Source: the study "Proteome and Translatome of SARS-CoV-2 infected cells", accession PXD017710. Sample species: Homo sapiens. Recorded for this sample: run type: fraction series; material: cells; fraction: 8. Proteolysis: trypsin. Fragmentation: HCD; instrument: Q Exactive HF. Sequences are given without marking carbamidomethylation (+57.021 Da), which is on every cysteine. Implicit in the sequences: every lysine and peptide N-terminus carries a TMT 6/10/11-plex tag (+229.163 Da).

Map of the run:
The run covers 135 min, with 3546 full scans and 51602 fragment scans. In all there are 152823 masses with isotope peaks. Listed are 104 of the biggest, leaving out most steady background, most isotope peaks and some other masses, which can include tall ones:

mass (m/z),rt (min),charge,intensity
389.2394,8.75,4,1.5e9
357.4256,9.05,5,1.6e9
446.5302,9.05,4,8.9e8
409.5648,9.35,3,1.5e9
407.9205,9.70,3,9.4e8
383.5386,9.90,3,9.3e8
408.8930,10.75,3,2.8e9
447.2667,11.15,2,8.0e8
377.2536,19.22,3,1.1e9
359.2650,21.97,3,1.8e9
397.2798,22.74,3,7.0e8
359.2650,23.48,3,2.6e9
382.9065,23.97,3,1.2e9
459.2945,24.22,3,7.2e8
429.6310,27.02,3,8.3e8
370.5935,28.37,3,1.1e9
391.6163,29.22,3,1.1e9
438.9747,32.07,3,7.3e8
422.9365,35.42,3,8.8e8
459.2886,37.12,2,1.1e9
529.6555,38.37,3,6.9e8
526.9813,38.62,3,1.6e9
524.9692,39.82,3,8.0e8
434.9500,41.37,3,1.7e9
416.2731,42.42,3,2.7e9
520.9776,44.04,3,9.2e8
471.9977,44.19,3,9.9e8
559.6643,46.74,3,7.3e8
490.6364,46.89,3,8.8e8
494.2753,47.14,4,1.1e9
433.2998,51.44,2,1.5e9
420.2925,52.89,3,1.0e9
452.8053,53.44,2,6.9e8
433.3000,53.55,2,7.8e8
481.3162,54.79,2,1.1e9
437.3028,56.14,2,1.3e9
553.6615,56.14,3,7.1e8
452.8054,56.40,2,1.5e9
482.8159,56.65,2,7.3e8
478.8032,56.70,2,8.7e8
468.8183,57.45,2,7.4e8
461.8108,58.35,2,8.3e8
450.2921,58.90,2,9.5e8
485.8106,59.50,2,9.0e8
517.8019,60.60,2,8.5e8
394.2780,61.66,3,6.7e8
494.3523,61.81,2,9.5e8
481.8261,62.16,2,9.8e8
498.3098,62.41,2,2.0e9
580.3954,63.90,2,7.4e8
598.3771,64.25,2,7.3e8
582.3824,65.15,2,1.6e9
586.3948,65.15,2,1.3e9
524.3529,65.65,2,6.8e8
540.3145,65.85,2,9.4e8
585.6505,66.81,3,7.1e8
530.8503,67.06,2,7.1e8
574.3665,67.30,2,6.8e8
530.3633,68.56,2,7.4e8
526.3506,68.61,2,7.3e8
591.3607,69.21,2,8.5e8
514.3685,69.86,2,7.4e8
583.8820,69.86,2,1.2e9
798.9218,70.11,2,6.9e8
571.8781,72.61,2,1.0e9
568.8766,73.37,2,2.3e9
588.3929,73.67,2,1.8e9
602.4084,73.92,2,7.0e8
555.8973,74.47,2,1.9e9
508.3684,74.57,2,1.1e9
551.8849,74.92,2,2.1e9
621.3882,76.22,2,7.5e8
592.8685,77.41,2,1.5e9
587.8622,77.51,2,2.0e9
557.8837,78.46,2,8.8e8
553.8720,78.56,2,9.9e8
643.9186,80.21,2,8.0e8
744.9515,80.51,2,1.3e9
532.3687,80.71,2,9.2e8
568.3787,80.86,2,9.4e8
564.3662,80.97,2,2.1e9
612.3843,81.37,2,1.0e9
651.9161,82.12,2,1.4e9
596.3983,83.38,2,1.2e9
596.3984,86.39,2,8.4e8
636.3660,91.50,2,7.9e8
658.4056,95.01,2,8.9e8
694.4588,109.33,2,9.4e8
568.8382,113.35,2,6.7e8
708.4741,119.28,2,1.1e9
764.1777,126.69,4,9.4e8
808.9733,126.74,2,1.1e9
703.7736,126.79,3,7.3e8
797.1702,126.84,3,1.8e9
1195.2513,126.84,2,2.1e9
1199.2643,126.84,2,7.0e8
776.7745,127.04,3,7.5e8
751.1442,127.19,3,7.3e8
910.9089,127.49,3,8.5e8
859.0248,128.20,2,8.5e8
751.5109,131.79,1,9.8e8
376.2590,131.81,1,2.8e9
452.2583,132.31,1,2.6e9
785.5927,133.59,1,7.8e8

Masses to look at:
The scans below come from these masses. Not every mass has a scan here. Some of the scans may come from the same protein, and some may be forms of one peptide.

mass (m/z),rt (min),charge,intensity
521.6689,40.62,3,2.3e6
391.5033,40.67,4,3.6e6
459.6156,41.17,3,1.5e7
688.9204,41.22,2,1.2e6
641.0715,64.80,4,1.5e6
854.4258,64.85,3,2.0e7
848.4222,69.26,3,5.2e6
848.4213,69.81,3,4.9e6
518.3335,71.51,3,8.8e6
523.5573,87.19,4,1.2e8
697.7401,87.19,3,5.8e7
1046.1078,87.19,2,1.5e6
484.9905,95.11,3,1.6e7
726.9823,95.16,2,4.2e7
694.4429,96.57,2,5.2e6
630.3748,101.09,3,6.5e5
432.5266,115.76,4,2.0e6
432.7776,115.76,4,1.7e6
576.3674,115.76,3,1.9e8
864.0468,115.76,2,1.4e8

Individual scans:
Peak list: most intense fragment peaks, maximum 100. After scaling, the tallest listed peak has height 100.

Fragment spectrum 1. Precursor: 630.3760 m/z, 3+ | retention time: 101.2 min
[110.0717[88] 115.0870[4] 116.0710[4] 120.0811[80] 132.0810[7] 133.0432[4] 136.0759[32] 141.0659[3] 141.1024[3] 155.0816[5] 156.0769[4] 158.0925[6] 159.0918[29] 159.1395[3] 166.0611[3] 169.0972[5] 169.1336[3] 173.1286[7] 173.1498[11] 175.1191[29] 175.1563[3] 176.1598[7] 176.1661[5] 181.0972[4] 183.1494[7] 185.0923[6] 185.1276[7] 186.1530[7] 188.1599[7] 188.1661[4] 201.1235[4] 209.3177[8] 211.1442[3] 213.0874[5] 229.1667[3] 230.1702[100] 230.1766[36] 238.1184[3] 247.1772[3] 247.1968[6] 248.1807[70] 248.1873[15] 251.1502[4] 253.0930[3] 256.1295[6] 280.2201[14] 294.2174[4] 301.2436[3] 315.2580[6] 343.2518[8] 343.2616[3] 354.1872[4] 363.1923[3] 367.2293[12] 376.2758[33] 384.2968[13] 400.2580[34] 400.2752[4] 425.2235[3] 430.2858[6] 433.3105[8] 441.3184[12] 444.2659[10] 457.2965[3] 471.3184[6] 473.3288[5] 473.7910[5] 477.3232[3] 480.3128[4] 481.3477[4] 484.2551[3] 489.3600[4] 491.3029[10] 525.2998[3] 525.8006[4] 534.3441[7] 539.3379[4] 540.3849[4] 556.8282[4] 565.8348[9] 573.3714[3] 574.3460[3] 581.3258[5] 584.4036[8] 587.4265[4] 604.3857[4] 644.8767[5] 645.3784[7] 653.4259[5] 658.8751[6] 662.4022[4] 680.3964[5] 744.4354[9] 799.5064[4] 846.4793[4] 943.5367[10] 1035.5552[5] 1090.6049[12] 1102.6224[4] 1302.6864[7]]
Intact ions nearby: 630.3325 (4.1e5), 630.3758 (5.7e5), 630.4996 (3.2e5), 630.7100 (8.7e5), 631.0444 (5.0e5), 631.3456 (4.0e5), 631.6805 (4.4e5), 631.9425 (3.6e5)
Peptide: KPDFPSWLVVSR - 0.95
Peaks accounted for: imm. F (120.0811), y1-NH3 (158.0925), imm. W (159.0918), y1 (175.1191), intact tag (230.1702), b1^2 (294.2174), b3^2 (400.2580), b4^2 (473.7910), PSWL internal (484.2551), b6-H2O^2 (556.8282), b6^2 (565.8348), y5 (573.3714), b1 (587.4265), b7^2 (658.8751), b3 (799.5064), y7 (846.4793), y8 (943.5367), y9 (1090.6049), y11 (1302.6864)

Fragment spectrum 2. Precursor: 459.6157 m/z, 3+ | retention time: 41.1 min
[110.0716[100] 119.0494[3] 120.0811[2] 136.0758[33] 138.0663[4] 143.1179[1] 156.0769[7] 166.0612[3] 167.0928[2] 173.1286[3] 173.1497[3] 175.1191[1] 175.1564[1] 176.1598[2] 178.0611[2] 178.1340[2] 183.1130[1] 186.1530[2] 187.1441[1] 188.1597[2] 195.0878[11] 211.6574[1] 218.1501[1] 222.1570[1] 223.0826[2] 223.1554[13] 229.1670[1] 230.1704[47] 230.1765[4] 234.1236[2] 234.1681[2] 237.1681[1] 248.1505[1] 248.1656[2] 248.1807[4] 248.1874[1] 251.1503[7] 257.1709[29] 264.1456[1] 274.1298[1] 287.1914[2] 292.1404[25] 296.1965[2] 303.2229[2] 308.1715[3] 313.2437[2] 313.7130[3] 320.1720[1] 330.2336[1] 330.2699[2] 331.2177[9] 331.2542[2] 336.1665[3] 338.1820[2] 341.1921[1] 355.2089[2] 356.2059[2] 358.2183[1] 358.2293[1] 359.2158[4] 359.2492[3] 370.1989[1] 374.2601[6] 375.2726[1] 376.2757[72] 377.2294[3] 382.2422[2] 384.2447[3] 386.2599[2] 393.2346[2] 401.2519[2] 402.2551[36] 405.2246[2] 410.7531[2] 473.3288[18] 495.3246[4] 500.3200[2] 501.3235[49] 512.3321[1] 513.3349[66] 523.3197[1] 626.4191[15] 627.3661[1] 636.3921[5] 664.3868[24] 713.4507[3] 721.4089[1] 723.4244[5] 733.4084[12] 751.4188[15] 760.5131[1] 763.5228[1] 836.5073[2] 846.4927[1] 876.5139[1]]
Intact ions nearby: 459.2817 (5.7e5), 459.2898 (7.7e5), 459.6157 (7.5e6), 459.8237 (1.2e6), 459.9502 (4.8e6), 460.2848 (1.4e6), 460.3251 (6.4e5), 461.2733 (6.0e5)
Peptide: TAVYSLHK - 0.99
Peaks accounted for: imm. H (110.0716), imm. Y (136.0758), LH-CO internal (223.1554), intact tag (230.1704), LH internal (251.1503), y2^2 (257.1709), a1 (303.2229), y3^2 (313.7130), SLH-H2O internal (320.1720), b1 (331.2177), SLH internal (338.1820), y1-NH3 (359.2492), a2 (374.2601), y1 (376.2757), b2-H2O (384.2447), b2 (402.2551), a3 (473.3288), y2-H2O (495.3246), b3 (501.3235), y2 (513.3349), y3 (626.4191), a4 (636.3921), b4 (664.3868), y4 (713.4507), a5 (723.4244), b5-H2O (733.4084), b5 (751.4188), b6-H2O (846.4927), y5 (876.5139)

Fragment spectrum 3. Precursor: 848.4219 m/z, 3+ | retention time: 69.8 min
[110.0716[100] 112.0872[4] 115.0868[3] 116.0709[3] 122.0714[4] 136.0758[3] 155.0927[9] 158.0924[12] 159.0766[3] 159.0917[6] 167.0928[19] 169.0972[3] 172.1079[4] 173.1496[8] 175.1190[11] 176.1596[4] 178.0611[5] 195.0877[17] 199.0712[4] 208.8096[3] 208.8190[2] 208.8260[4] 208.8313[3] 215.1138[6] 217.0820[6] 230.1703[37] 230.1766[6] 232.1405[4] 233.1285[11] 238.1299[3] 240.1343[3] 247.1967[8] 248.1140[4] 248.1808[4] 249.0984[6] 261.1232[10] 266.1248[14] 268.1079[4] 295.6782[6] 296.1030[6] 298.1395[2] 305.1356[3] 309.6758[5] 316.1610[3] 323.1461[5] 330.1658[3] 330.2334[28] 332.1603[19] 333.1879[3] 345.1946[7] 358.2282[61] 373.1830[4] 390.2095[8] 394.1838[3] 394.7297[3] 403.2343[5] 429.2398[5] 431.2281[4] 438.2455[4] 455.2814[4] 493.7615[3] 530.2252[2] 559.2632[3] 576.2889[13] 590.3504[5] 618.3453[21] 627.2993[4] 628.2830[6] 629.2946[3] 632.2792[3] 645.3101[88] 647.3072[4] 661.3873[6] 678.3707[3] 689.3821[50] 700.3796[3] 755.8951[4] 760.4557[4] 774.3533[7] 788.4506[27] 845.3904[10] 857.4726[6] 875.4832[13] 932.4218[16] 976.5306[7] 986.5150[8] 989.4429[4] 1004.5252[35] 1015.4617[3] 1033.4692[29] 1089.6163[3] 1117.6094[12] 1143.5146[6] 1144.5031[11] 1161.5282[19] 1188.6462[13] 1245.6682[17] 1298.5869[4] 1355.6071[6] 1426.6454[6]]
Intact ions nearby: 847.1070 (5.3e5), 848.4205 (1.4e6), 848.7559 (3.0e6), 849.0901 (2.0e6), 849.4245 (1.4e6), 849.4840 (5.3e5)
Peptide: QPYAVSELAGHQTSAES(-h2o)WGTGR - 0.90
Peaks accounted for: imm. H (110.0716), imm. R-NH3 (112.0872), imm. Y (136.0758), y1-NH3 (158.0924), SA internal (159.0766), imm. W (159.0917), GH-CO internal (167.0928), y1 (175.1190), GH internal (195.0877), ES(-h2o) internal (199.0712), y2-NH3 (215.1138), SE internal (217.0820), intact tag (230.1703), y2 (232.1405), PY-CO internal (233.1285), HQ-CO internal (238.1299), PY internal (261.1232), HQ internal (266.1248), y3-NH3 (316.1610), GHQ internal (323.1461), SEL internal (330.1658), a1 (330.2334), PYA internal (332.1603), y3 (333.1879), b1 (358.2282), y4-NH3 (373.1830), y4 (390.2095), AGHQ internal (394.1838), PYAV internal (431.2281), b2 (455.2814), y5-NH3 (559.2632), y5 (576.2889), a3 (590.3504), b3 (618.3453), y6-H2O (627.2993), y6-NH3 (628.2830), y6 (645.3101), PYAVSE internal (647.3072), a4 (661.3873), b4 (689.3821), b12^2 (755.8951), a5 (760.4557), y7 (774.3533), b5 (788.4506), y8 (845.3904), b6-H2O (857.4726), b6 (875.4832), y9 (932.4218), a7 (976.5306), b7-H2O (986.5150), b7 (1004.5252), y10-H2O (1015.4617), y10 (1033.4692), a8 (1089.6163), b8 (1117.6094), y11-H2O (1143.5146), y11-NH3 (1144.5031), y11 (1161.5282), b9 (1188.6462), b10 (1245.6682), y12 (1298.5869), y13 (1355.6071), y14 (1426.6454)

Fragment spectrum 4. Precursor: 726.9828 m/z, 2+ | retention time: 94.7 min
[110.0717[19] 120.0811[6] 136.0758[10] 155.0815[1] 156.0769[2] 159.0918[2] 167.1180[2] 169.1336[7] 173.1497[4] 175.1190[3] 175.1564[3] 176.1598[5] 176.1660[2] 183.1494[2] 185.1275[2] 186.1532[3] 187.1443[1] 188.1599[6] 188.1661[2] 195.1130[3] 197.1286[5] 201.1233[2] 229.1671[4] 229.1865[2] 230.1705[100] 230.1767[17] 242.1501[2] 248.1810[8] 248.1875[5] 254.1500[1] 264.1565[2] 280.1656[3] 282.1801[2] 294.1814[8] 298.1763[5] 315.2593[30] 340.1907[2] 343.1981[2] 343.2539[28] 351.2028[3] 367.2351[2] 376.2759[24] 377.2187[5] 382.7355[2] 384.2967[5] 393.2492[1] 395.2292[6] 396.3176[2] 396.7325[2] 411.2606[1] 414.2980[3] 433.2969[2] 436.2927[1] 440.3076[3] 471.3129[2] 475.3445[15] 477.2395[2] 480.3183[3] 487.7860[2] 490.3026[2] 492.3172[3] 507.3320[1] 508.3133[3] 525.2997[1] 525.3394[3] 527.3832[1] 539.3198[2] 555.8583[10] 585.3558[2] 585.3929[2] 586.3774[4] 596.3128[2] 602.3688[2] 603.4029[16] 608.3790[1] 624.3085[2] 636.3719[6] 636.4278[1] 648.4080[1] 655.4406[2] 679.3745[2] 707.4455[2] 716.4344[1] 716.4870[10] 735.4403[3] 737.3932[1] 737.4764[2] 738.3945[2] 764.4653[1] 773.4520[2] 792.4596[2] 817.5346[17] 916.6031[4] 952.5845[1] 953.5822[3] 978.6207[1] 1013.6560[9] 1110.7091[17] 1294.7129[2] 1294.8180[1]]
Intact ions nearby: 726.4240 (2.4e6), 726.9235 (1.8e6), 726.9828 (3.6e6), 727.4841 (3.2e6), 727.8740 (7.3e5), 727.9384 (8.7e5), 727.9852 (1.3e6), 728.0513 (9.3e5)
Peptide: LPPVTLQVK - 0.99
Peaks accounted for: intact tag (230.1705), PVT-H2O internal (280.1656), PPV internal (294.1814), PVT internal (298.1763), a1 (315.2593), TLQ internal (343.1981), b1 (343.2539), y1 (376.2759), PPVT internal (395.2292), PVTL internal (411.2606), b2 (440.3076), y2 (475.3445), y7^2 (507.3320), PPVTL internal (508.3133), PVTLQ internal (539.3198), y8^2 (555.8583), y3-H2O (585.3929), y3-NH3 (586.3774), y3 (603.4029), PPVTLQ internal (636.3719), b4 (636.4278), y4 (716.4870), b5 (737.4764), y5 (817.5346), y6 (916.6031), b7 (978.6207), y7 (1013.6560), y8 (1110.7091)

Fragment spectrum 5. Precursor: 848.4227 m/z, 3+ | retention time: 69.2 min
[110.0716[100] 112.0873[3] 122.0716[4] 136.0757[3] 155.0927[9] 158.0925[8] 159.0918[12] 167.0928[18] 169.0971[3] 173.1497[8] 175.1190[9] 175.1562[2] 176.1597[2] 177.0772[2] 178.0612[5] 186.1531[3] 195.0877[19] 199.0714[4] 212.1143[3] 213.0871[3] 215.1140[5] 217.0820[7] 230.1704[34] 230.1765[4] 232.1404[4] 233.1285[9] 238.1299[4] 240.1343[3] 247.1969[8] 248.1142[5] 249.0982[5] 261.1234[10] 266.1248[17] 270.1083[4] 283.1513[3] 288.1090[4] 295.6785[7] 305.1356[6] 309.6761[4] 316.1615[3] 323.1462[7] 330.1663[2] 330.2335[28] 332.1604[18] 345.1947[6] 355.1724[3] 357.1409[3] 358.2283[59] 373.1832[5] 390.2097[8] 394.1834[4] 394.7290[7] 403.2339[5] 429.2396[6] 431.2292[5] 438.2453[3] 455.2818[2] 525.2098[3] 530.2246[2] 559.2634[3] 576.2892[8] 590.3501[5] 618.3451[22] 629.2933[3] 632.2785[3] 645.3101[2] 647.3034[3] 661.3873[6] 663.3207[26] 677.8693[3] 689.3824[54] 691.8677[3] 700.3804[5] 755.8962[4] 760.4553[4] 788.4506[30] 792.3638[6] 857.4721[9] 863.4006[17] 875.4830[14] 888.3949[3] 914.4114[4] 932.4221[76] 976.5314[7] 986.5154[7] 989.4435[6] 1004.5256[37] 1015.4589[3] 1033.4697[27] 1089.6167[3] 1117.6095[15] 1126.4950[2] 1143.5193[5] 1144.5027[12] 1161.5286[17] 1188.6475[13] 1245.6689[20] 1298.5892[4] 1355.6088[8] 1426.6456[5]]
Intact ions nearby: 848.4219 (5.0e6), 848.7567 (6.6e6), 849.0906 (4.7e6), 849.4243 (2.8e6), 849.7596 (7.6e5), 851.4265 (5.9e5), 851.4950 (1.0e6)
Same precursor as scan 3. A modification may sit on another residue here, which would move the fragments between the two sites. Recurring here: that scan's y4, y5, y9, y10, y11, y12, y13 and y14.
Peptide: QPYAVSELAGHQTS(-h2o)AESWGTGR - 0.90
Peaks accounted for: imm. H (110.0716), imm. R-NH3 (112.0873), imm. Y (136.0757), y1-NH3 (158.0925), imm. W (159.0918), GH-CO internal (167.0928), y1 (175.1190), GH internal (195.0877), SE-H2O internal (199.0714), y2-NH3 (215.1140), SE internal (217.0820), intact tag (230.1704), y2 (232.1404), PY-CO internal (233.1285), HQ-CO internal (238.1299), PY internal (261.1234), HQ internal (266.1248), S(-h2o)AE internal (270.1083), y3-NH3 (316.1615), GHQ internal (323.1462), SEL internal (330.1663), a1 (330.2335), y6^2 (332.1604), S(-h2o)AES internal (357.1409), b1 (358.2283), y4-NH3 (373.1832), y4 (390.2097), AGHQ internal (394.1834), PYAV internal (431.2292), b2 (455.2818), y5-NH3 (559.2634), y5 (576.2892), a3 (590.3501), b3 (618.3451), y6-H2O (645.3101), PYAVSE internal (647.3034), a4 (661.3873), y6 (663.3207), b4 (689.3824), b11^2 (691.8677), b12^2 (755.8962), a5 (760.4553), b5 (788.4506), y7 (792.3638), b6-H2O (857.4721), y8 (863.4006), b6 (875.4830), y9-H2O (914.4114), y9 (932.4221), a7 (976.5314), b7-H2O (986.5154), b7 (1004.5256), y10-H2O (1015.4589), y10 (1033.4697), a8 (1089.6167), b8 (1117.6095), y11-H2O (1143.5193), y11-NH3 (1144.5027), y11 (1161.5286), b9 (1188.6475), b10 (1245.6689), y12 (1298.5892), y13 (1355.6088), y14 (1426.6456)

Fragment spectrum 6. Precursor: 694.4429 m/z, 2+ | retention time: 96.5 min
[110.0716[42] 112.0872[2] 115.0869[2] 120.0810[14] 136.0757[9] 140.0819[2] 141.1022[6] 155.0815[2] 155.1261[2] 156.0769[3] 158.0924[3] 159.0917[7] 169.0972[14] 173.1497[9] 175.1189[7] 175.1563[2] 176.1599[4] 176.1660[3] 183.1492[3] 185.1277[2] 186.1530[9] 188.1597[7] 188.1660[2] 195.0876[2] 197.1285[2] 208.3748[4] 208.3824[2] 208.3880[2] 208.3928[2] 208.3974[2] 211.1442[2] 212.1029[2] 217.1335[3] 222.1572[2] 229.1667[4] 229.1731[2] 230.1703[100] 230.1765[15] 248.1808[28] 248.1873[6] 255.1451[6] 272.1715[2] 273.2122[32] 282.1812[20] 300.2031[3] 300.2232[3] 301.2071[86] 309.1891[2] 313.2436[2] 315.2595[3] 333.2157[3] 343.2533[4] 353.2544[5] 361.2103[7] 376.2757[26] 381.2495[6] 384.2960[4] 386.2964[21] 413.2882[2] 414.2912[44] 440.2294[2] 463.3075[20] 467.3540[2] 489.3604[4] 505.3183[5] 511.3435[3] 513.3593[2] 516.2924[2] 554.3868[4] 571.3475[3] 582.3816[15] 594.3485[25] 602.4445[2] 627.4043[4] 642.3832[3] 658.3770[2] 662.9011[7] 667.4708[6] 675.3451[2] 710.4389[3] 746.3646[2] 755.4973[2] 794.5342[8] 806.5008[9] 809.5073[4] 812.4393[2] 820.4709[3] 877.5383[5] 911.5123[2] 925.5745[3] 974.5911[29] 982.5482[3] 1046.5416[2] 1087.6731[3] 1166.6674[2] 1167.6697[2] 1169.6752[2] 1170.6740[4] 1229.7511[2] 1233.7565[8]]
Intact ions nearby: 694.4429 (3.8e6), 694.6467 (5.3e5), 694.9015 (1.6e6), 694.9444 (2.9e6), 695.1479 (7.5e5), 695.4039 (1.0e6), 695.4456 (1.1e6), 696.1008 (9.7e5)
Peptide: ALPALVMSK - 0.99
Peaks accounted for: intact tag (230.1703), a1 (273.2122), LPA internal (282.1812), b1 (301.2071), y1 (376.2757), PALV internal (381.2495), a2 (386.2964), b2 (414.2912), y2 (463.3075), b3 (511.3435), a4 (554.3868), b4 (582.3816), y3 (594.3485), b6 (794.5342), y5 (806.5008), y6 (877.5383), b7 (925.5745), y7 (974.5911), y8 (1087.6731)

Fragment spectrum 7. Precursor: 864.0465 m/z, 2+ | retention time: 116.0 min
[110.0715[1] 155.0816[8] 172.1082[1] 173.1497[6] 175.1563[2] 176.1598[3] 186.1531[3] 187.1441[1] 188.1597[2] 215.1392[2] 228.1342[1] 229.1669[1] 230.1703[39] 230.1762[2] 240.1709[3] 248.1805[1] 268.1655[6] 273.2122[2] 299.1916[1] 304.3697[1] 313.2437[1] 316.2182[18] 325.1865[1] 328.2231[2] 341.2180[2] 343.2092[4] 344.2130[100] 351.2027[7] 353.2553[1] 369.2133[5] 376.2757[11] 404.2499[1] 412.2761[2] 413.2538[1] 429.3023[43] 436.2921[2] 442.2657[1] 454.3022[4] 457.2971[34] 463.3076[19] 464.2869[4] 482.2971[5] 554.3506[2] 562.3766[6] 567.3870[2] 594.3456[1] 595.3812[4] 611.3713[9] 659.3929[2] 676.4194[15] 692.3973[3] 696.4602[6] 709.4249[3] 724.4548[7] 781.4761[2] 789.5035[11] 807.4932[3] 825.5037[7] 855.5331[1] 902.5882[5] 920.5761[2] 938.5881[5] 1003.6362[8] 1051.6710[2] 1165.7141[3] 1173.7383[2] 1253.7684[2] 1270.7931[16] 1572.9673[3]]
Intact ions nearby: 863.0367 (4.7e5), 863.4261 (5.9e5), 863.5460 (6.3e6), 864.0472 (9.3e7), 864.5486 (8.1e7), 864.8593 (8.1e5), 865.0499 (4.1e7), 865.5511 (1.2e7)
Peptide: NIPGITLLNVSK - 0.99
Peaks accounted for: PG internal (155.0816), IT-CO internal (187.1441), IT internal (215.1392), LN internal (228.1342), intact tag (230.1703), IPG internal (268.1655), a1 (316.2182), ITL internal (328.2231), LLN internal (341.2180), b1 (344.2130), PGIT internal (369.2133), y1 (376.2757), a2 (429.3023), TLLN internal (442.2657), b2 (457.2971), y2 (463.3076), PGITL internal (482.2971), b3 (554.3506), y3 (562.3766), b4-NH3 (594.3456), PGITLL internal (595.3812), b4 (611.3713), y4-NH3 (659.3929), y4 (676.4194), a5 (696.4602), b5 (724.4548), y5 (789.5035), b6-H2O (807.4932), b6 (825.5037), parent-NH3^2 (855.5331), y6 (902.5882), b7-H2O (920.5761), b7 (938.5881), y7 (1003.6362), b8 (1051.6710), b9 (1165.7141), y9 (1173.7383), y10-NH3 (1253.7684), y10 (1270.7931)

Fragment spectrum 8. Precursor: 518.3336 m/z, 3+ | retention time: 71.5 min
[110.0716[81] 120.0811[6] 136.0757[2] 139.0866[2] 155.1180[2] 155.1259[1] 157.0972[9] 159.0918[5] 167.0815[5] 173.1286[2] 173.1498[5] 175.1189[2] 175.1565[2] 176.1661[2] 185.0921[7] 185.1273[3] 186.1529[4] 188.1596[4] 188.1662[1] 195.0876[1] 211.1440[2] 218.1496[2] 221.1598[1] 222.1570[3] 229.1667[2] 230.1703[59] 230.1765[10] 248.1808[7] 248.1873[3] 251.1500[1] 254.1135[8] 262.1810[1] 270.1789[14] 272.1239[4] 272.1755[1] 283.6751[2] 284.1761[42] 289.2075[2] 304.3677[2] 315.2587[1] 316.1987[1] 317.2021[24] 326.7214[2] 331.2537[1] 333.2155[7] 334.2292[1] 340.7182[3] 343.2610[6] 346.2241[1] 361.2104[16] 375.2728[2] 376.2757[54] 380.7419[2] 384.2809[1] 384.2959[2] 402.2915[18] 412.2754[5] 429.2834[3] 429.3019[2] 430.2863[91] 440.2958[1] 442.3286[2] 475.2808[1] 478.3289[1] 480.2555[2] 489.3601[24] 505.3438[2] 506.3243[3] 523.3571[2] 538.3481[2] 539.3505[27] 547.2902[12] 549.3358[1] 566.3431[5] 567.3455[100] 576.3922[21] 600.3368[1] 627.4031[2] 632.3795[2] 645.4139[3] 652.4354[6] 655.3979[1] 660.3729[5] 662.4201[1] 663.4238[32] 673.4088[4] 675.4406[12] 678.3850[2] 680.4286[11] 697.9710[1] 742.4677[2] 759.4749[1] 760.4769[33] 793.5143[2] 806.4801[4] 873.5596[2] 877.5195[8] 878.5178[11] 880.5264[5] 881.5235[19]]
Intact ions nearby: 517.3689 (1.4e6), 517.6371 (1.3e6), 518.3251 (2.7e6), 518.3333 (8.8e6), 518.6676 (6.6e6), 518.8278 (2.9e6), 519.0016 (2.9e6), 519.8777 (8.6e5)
Peptide: SIHILPSSIK - 0.99
Peaks accounted for: imm. H (110.0716), PS-CO internal (157.0972), PS-H2O internal (167.0815), PS internal (185.0921), LP internal (211.1440), intact tag (230.1703), IH internal (251.1500), PSS-H2O internal (254.1135), PSS internal (272.1239), b3^2 (284.1761), a1 (289.2075), b1 (317.2021), b4^2 (340.7182), y1 (376.2757), y5^2 (380.7419), a2 (402.2915), b2-H2O (412.2754), b2 (430.2863), y2 (489.3601), a3 (539.3505), b3-H2O (549.3358), b3 (567.3455), y3 (576.3922), y4-H2O (645.4139), a4 (652.4354), b4-H2O (662.4201), y4 (663.4238), b4 (680.4286), y5-H2O (742.4677), y5 (760.4769), b5 (793.5143), y6 (873.5596)

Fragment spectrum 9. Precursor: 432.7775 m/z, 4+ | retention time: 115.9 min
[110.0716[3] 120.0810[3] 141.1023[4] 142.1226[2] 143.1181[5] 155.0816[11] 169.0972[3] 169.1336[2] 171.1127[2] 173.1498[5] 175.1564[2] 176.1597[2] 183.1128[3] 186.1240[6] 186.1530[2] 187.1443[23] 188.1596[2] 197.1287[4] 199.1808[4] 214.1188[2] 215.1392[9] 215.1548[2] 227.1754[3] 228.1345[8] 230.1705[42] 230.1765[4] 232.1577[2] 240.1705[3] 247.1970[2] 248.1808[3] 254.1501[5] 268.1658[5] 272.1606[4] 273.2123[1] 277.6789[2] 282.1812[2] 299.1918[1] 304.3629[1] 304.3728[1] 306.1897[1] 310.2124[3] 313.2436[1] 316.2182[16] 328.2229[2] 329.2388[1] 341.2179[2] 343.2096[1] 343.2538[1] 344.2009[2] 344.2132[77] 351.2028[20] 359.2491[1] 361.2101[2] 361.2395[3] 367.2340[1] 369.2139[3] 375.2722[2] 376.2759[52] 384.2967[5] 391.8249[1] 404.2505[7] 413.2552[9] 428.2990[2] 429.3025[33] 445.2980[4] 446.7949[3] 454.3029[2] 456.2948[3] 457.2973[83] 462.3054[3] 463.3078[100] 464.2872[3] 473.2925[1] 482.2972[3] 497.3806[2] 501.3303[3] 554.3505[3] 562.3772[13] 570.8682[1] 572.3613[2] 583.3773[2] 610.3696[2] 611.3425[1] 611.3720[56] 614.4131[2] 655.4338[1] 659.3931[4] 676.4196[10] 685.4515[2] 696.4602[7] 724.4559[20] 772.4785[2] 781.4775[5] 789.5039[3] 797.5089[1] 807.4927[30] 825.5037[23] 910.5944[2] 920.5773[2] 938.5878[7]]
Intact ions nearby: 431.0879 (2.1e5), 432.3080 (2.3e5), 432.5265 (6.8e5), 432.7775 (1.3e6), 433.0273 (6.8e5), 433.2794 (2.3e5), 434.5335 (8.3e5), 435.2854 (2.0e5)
Peptide: NIPGITLLNVSK with an M+1 precursor - 0.99
Peaks accounted for: GI-CO internal (143.1181), PG internal (155.0816), GI internal (171.1127), NV-CO internal (186.1240), IT-CO internal (187.1443), IT-H2O internal (197.1287), LL-CO internal (199.1808), NV internal (214.1188), IT internal (215.1392), LL internal (227.1754), LN internal (228.1345), intact tag (230.1705), y2^2 (232.1577), GIT-H2O internal (254.1501), IPG internal (268.1658), GIT internal (272.1606), ITL-H2O internal (310.2124), a1 (316.2182), ITL internal (328.2229), LLN internal (341.2179), b1 (344.2132), y1-NH3 (359.2491), PGIT internal (369.2139), y1 (376.2759), a2 (429.3025), y2-H2O (445.2980), b2 (457.2973), y2 (463.3078), PGITL internal (482.2972), b3 (554.3505), y3 (562.3772), a4 (583.3773), b4 (611.3720), y4-NH3 (659.3931), y4 (676.4196), a5 (696.4602), b5 (724.4559), y5-NH3 (772.4785), y5 (789.5039), a6 (797.5089), b6-H2O (807.4927), b6 (825.5037), a7 (910.5944), b7-H2O (920.5773), b7 (938.5878)

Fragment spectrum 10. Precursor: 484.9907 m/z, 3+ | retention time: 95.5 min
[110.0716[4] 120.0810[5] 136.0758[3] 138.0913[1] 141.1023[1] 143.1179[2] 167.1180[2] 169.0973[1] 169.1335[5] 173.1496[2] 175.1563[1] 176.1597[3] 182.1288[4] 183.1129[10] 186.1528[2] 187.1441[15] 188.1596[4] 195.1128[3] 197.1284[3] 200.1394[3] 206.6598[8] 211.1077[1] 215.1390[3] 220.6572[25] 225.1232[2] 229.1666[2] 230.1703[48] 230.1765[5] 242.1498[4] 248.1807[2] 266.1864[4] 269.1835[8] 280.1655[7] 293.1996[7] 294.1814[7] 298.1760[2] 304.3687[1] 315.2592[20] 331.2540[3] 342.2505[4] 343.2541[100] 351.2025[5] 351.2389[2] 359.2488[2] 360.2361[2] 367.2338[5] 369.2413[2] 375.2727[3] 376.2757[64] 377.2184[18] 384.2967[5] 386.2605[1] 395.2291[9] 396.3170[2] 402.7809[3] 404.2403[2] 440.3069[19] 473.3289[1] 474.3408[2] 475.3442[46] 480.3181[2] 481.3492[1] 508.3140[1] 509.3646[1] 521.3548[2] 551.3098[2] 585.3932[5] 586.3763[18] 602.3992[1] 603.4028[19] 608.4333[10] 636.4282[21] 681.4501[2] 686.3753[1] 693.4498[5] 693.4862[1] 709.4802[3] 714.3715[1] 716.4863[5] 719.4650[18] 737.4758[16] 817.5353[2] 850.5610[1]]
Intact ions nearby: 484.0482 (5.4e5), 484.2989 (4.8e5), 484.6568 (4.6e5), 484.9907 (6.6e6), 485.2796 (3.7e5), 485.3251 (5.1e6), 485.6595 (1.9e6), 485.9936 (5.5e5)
The same neutral mass as scan 4, in a different charge state. The peaks in common include that scan's b2, b4, b5, y1, y2, y3, y4 and y5.
Peptide: LPPVTLQVK - 0.99
Peaks accounted for: PP-CO internal (167.1180), PV-CO internal (169.1335), TL-CO internal (187.1441), PP internal (195.1128), PV internal (197.1284), TL internal (215.1390), intact tag (230.1703), LQ internal (242.1498), PVT-H2O internal (280.1655), PPV internal (294.1814), PVT internal (298.1760), a1 (315.2592), b1 (343.2541), y1-NH3 (359.2488), y1 (376.2757), PPVT internal (395.2291), b2 (440.3069), y2 (475.3442), PPVTL internal (508.3140), a3 (509.3646), y3-H2O (585.3932), y3-NH3 (586.3763), y3 (603.4028), a4 (608.4333), b4 (636.4282), a5 (709.4802), y4 (716.4863), b5-H2O (719.4650), b5 (737.4758), y5 (817.5353), b6 (850.5610)

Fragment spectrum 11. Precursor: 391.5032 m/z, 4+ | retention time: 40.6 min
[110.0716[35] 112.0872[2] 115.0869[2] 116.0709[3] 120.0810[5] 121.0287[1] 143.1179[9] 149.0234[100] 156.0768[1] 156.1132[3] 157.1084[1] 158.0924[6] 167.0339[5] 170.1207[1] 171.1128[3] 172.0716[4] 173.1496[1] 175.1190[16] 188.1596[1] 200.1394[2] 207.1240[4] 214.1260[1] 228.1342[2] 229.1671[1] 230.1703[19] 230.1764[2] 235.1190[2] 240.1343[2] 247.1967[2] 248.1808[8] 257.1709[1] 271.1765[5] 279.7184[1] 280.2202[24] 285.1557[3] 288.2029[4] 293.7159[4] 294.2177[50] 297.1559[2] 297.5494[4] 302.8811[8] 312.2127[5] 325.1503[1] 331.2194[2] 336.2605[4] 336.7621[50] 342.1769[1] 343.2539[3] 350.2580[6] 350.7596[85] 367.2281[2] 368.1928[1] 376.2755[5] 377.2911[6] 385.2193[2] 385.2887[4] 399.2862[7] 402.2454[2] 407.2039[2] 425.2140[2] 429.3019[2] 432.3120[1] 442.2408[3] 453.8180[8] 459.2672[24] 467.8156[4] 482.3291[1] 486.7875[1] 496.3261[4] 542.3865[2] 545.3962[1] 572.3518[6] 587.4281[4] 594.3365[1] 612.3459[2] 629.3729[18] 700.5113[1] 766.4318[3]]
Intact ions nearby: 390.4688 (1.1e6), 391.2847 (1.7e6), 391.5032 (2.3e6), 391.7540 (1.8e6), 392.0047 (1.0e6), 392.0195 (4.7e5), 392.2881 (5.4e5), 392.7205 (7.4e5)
Peptide: KLPHGLGNLR - 0.99
Peaks accounted for: imm. H (110.0716), imm. R-NH3 (112.0872), GL-CO internal (143.1179), y1-H2O (157.1084), y1-NH3 (158.0924), GL internal (171.1128), GN internal (172.0716), y1 (175.1190), NL-CO internal (200.1394), PH-CO internal (207.1240), NL internal (228.1342), intact tag (230.1703), PH internal (235.1190), y2-NH3 (271.1765), LGN internal (285.1557), y2 (288.2029), b1^2 (294.2177), b4^3 (312.2127), b5^3 (331.2194), GLGN internal (342.1769), b2^2 (350.7596), y3-NH3 (385.2193), b3^2 (399.2862), y3 (402.2454), y4-NH3 (442.2408), y4 (459.2672), b4^2 (467.8156), b5^2 (496.3261), y5 (572.3518), b1 (587.4281), y6-NH3 (612.3459), y6 (629.3729), b2 (700.5113), y7 (766.4318)

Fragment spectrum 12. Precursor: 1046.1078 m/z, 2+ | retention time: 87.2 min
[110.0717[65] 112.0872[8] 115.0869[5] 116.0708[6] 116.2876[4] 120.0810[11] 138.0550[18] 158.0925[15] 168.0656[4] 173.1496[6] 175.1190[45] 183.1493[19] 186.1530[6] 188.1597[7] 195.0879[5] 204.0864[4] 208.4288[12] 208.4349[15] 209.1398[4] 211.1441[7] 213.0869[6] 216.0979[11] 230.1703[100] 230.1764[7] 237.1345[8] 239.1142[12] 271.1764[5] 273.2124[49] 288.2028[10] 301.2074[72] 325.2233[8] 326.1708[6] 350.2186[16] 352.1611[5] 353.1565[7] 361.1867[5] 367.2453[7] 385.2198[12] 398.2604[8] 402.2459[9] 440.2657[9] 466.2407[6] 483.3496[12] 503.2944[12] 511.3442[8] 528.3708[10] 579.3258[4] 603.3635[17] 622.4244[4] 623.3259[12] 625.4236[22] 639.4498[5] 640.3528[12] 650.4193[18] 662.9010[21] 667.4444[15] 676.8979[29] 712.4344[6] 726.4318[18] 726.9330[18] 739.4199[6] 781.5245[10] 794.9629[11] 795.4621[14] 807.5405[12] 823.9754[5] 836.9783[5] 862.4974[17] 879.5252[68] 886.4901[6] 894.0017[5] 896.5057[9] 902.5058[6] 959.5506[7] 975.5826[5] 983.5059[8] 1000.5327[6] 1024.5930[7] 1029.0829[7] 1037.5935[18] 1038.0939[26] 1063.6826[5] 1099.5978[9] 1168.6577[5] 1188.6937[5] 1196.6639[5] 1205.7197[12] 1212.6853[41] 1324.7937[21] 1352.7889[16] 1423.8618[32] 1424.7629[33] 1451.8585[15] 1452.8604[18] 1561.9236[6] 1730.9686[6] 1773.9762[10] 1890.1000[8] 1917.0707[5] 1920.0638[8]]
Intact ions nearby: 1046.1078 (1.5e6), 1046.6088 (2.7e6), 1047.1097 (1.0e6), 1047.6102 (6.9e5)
Peptide: APIRPDIVNFVHTNLR - 0.99
Peaks accounted for: imm. H (110.0717), imm. R-NH3 (112.0872), imm. F (120.0810), y1-NH3 (158.0925), y1 (175.1190), PI-CO internal (183.1493), VH-CO internal (209.1398), PI internal (211.1441), PD internal (213.0869), TN internal (216.0979), intact tag (230.1703), VH internal (237.1345), HT internal (239.1142), y2-NH3 (271.1764), a1 (273.2124), y2 (288.2028), b1 (301.2074), PDI internal (326.1708), HTN internal (353.1565), VNF internal (361.1867), PIR internal (367.2453), y3-NH3 (385.2198), b2 (398.2604), y3 (402.2459), HTNL internal (466.2407), a3 (483.3496), y4 (503.2944), b3 (511.3442), PIRPD internal (579.3258), b9^2 (603.3635), y5-NH3 (623.3259), a4 (639.4498), y5 (640.3528), b4-NH3 (650.4193), b4 (667.4444), b10^2 (676.8979), b11^2 (726.4318), b11^2 isotope (726.9330), y6 (739.4199), b12^2 (794.9629), b12^2 isotope (795.4621), b13-NH3^2 (836.9783), b6-NH3 (862.4974), b6 (879.5252), y7 (886.4901), b14-NH3^2 (894.0017), b14^2 (902.5058), b7-NH3 (975.5826), y8-NH3 (983.5059), y8 (1000.5327), parent-NH3^2 (1037.5935), parent-NH3^2 isotope (1038.0939), y9 (1099.5978), b9-NH3 (1188.6937), b9 (1205.7197), y10 (1212.6853), a10 (1324.7937), b10 (1352.7889), a11 (1423.8618), y12 (1424.7629), b11 (1451.8585), b11 isotope (1452.8604), y15-NH3 (1773.9762)

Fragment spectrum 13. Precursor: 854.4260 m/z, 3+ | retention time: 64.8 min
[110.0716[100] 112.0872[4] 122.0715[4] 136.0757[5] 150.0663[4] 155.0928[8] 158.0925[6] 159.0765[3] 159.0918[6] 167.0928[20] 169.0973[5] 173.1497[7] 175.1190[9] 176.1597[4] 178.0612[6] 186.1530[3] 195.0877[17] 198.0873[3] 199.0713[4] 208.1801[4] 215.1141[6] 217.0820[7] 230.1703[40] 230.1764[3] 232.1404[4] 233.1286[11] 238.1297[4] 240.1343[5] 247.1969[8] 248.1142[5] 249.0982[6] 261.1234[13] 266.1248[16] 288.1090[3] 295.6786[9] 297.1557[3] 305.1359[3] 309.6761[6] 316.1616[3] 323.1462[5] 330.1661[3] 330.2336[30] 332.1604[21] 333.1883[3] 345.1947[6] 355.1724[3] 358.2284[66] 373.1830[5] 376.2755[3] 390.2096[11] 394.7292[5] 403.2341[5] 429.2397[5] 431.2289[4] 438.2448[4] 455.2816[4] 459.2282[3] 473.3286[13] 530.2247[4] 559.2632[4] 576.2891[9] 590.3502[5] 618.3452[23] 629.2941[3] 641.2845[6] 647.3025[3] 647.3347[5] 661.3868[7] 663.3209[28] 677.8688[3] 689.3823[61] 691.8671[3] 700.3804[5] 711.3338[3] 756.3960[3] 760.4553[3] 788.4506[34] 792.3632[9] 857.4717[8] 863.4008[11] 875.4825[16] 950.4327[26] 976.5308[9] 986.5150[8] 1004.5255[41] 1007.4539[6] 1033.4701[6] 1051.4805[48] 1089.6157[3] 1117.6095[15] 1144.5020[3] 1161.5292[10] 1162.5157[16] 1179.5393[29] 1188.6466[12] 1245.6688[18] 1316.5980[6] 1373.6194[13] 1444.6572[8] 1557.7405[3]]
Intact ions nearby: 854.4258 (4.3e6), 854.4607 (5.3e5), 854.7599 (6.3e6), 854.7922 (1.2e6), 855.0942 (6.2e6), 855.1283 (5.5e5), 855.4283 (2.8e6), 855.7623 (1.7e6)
Relative to scan 5, this peptide measures about 18.01 Da heavier. Shared peaks include that scan's y1, y2, y4, y5, y6, y6^2, y7 and y8. Shifted by that mass: that scan's y9 to 950.4327, y10 to 1051.4805, y11 to 1179.5393, y12 to 1316.5980, y13 to 1373.6194.
Peptide: QPYAVSELAGHQTSAESWGTGR - 0.99
Peaks accounted for: imm. H (110.0716), imm. R-NH3 (112.0872), imm. Y (136.0757), y1-NH3 (158.0925), SA internal (159.0765), imm. W (159.0918), GH-CO internal (167.0928), y1 (175.1190), GH internal (195.0877), SE-H2O internal (199.0713), y2-NH3 (215.1141), SE internal (217.0820), intact tag (230.1703), y2 (232.1404), PY-CO internal (233.1286), HQ-CO internal (238.1297), PY internal (261.1234), HQ internal (266.1248), y3-NH3 (316.1616), GHQ internal (323.1462), SEL internal (330.1661), a1 (330.2336), y6^2 (332.1604), y3 (333.1883), b1 (358.2284), y4-NH3 (373.1830), y4 (390.2096), PYAV internal (431.2289), b2 (455.2816), y5-NH3 (559.2632), y5 (576.2891), a3 (590.3502), b3 (618.3452), PYAVSE internal (647.3025), a4 (661.3868), y6 (663.3209), b4 (689.3823), b11^2 (691.8671), a5 (760.4553), b5 (788.4506), y7 (792.3632), b6-H2O (857.4717), y8 (863.4008), b6 (875.4825), y9 (950.4327), a7 (976.5308), b7-H2O (986.5150), b7 (1004.5255), y10-H2O (1033.4701), y10 (1051.4805), a8 (1089.6157), b8 (1117.6095), y11-H2O (1161.5292), y11-NH3 (1162.5157), y11 (1179.5393), b9 (1188.6466), b10 (1245.6688), y12 (1316.5980), y13 (1373.6194), y14 (1444.6572), y15 (1557.7405)

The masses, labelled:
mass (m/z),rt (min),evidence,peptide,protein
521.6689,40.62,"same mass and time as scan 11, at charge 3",KLPHGLGNLR,SHOC2
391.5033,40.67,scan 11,KLPHGLGNLR,SHOC2
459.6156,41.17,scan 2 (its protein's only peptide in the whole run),TAVYSLHK,METTL5 (rests on one peptide)
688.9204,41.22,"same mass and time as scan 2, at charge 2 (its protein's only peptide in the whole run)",TAVYSLHK,METTL5 (rests on one peptide)
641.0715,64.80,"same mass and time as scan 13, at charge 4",QPYAVSELAGHQTSAESWGTGR,RPL4
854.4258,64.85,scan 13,QPYAVSELAGHQTSAESWGTGR,RPL4
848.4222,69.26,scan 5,QPYAVSELAGHQTS(-h2o)AESWGTGR,RPL4
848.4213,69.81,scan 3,QPYAVSELAGHQTSAES(-h2o)WGTGR,RPL4
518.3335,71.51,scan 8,SIHILPSSIK,SHOC2
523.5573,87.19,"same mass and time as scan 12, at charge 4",APIRPDIVNFVHTNLR,RPL4
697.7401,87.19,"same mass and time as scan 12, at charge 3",APIRPDIVNFVHTNLR,RPL4
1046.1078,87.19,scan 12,APIRPDIVNFVHTNLR,RPL4
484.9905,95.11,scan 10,LPPVTLQVK,LAD1
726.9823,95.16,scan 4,LPPVTLQVK,LAD1
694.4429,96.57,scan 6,ALPALVMSK,RPL4
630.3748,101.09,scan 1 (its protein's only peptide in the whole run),KPDFPSWLVVSR,NEMP2 (rests on one peptide)
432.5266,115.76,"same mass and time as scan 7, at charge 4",NIPGITLLNVSK,RPL4
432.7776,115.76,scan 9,NIPGITLLNVSK with an M+1 precursor,RPL4
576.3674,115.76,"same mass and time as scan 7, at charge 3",NIPGITLLNVSK,RPL4
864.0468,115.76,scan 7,NIPGITLLNVSK,RPL4

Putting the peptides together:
- Scans 3, 5, 6, 7, 9, 12 and 13: 4 peptides of Large ribosomal subunit protein uL4 (RPL4, P36578). These scans cover residues 30-45, 50-71, 132-140 and 223-234 of its 427 residues.
- Scans 8 and 11: 2 peptides of Leucine-rich repeat protein SHOC-2 (SHOC2, Q9UQ13). These scans cover residues 111-120 and 439-448 of its 582 residues.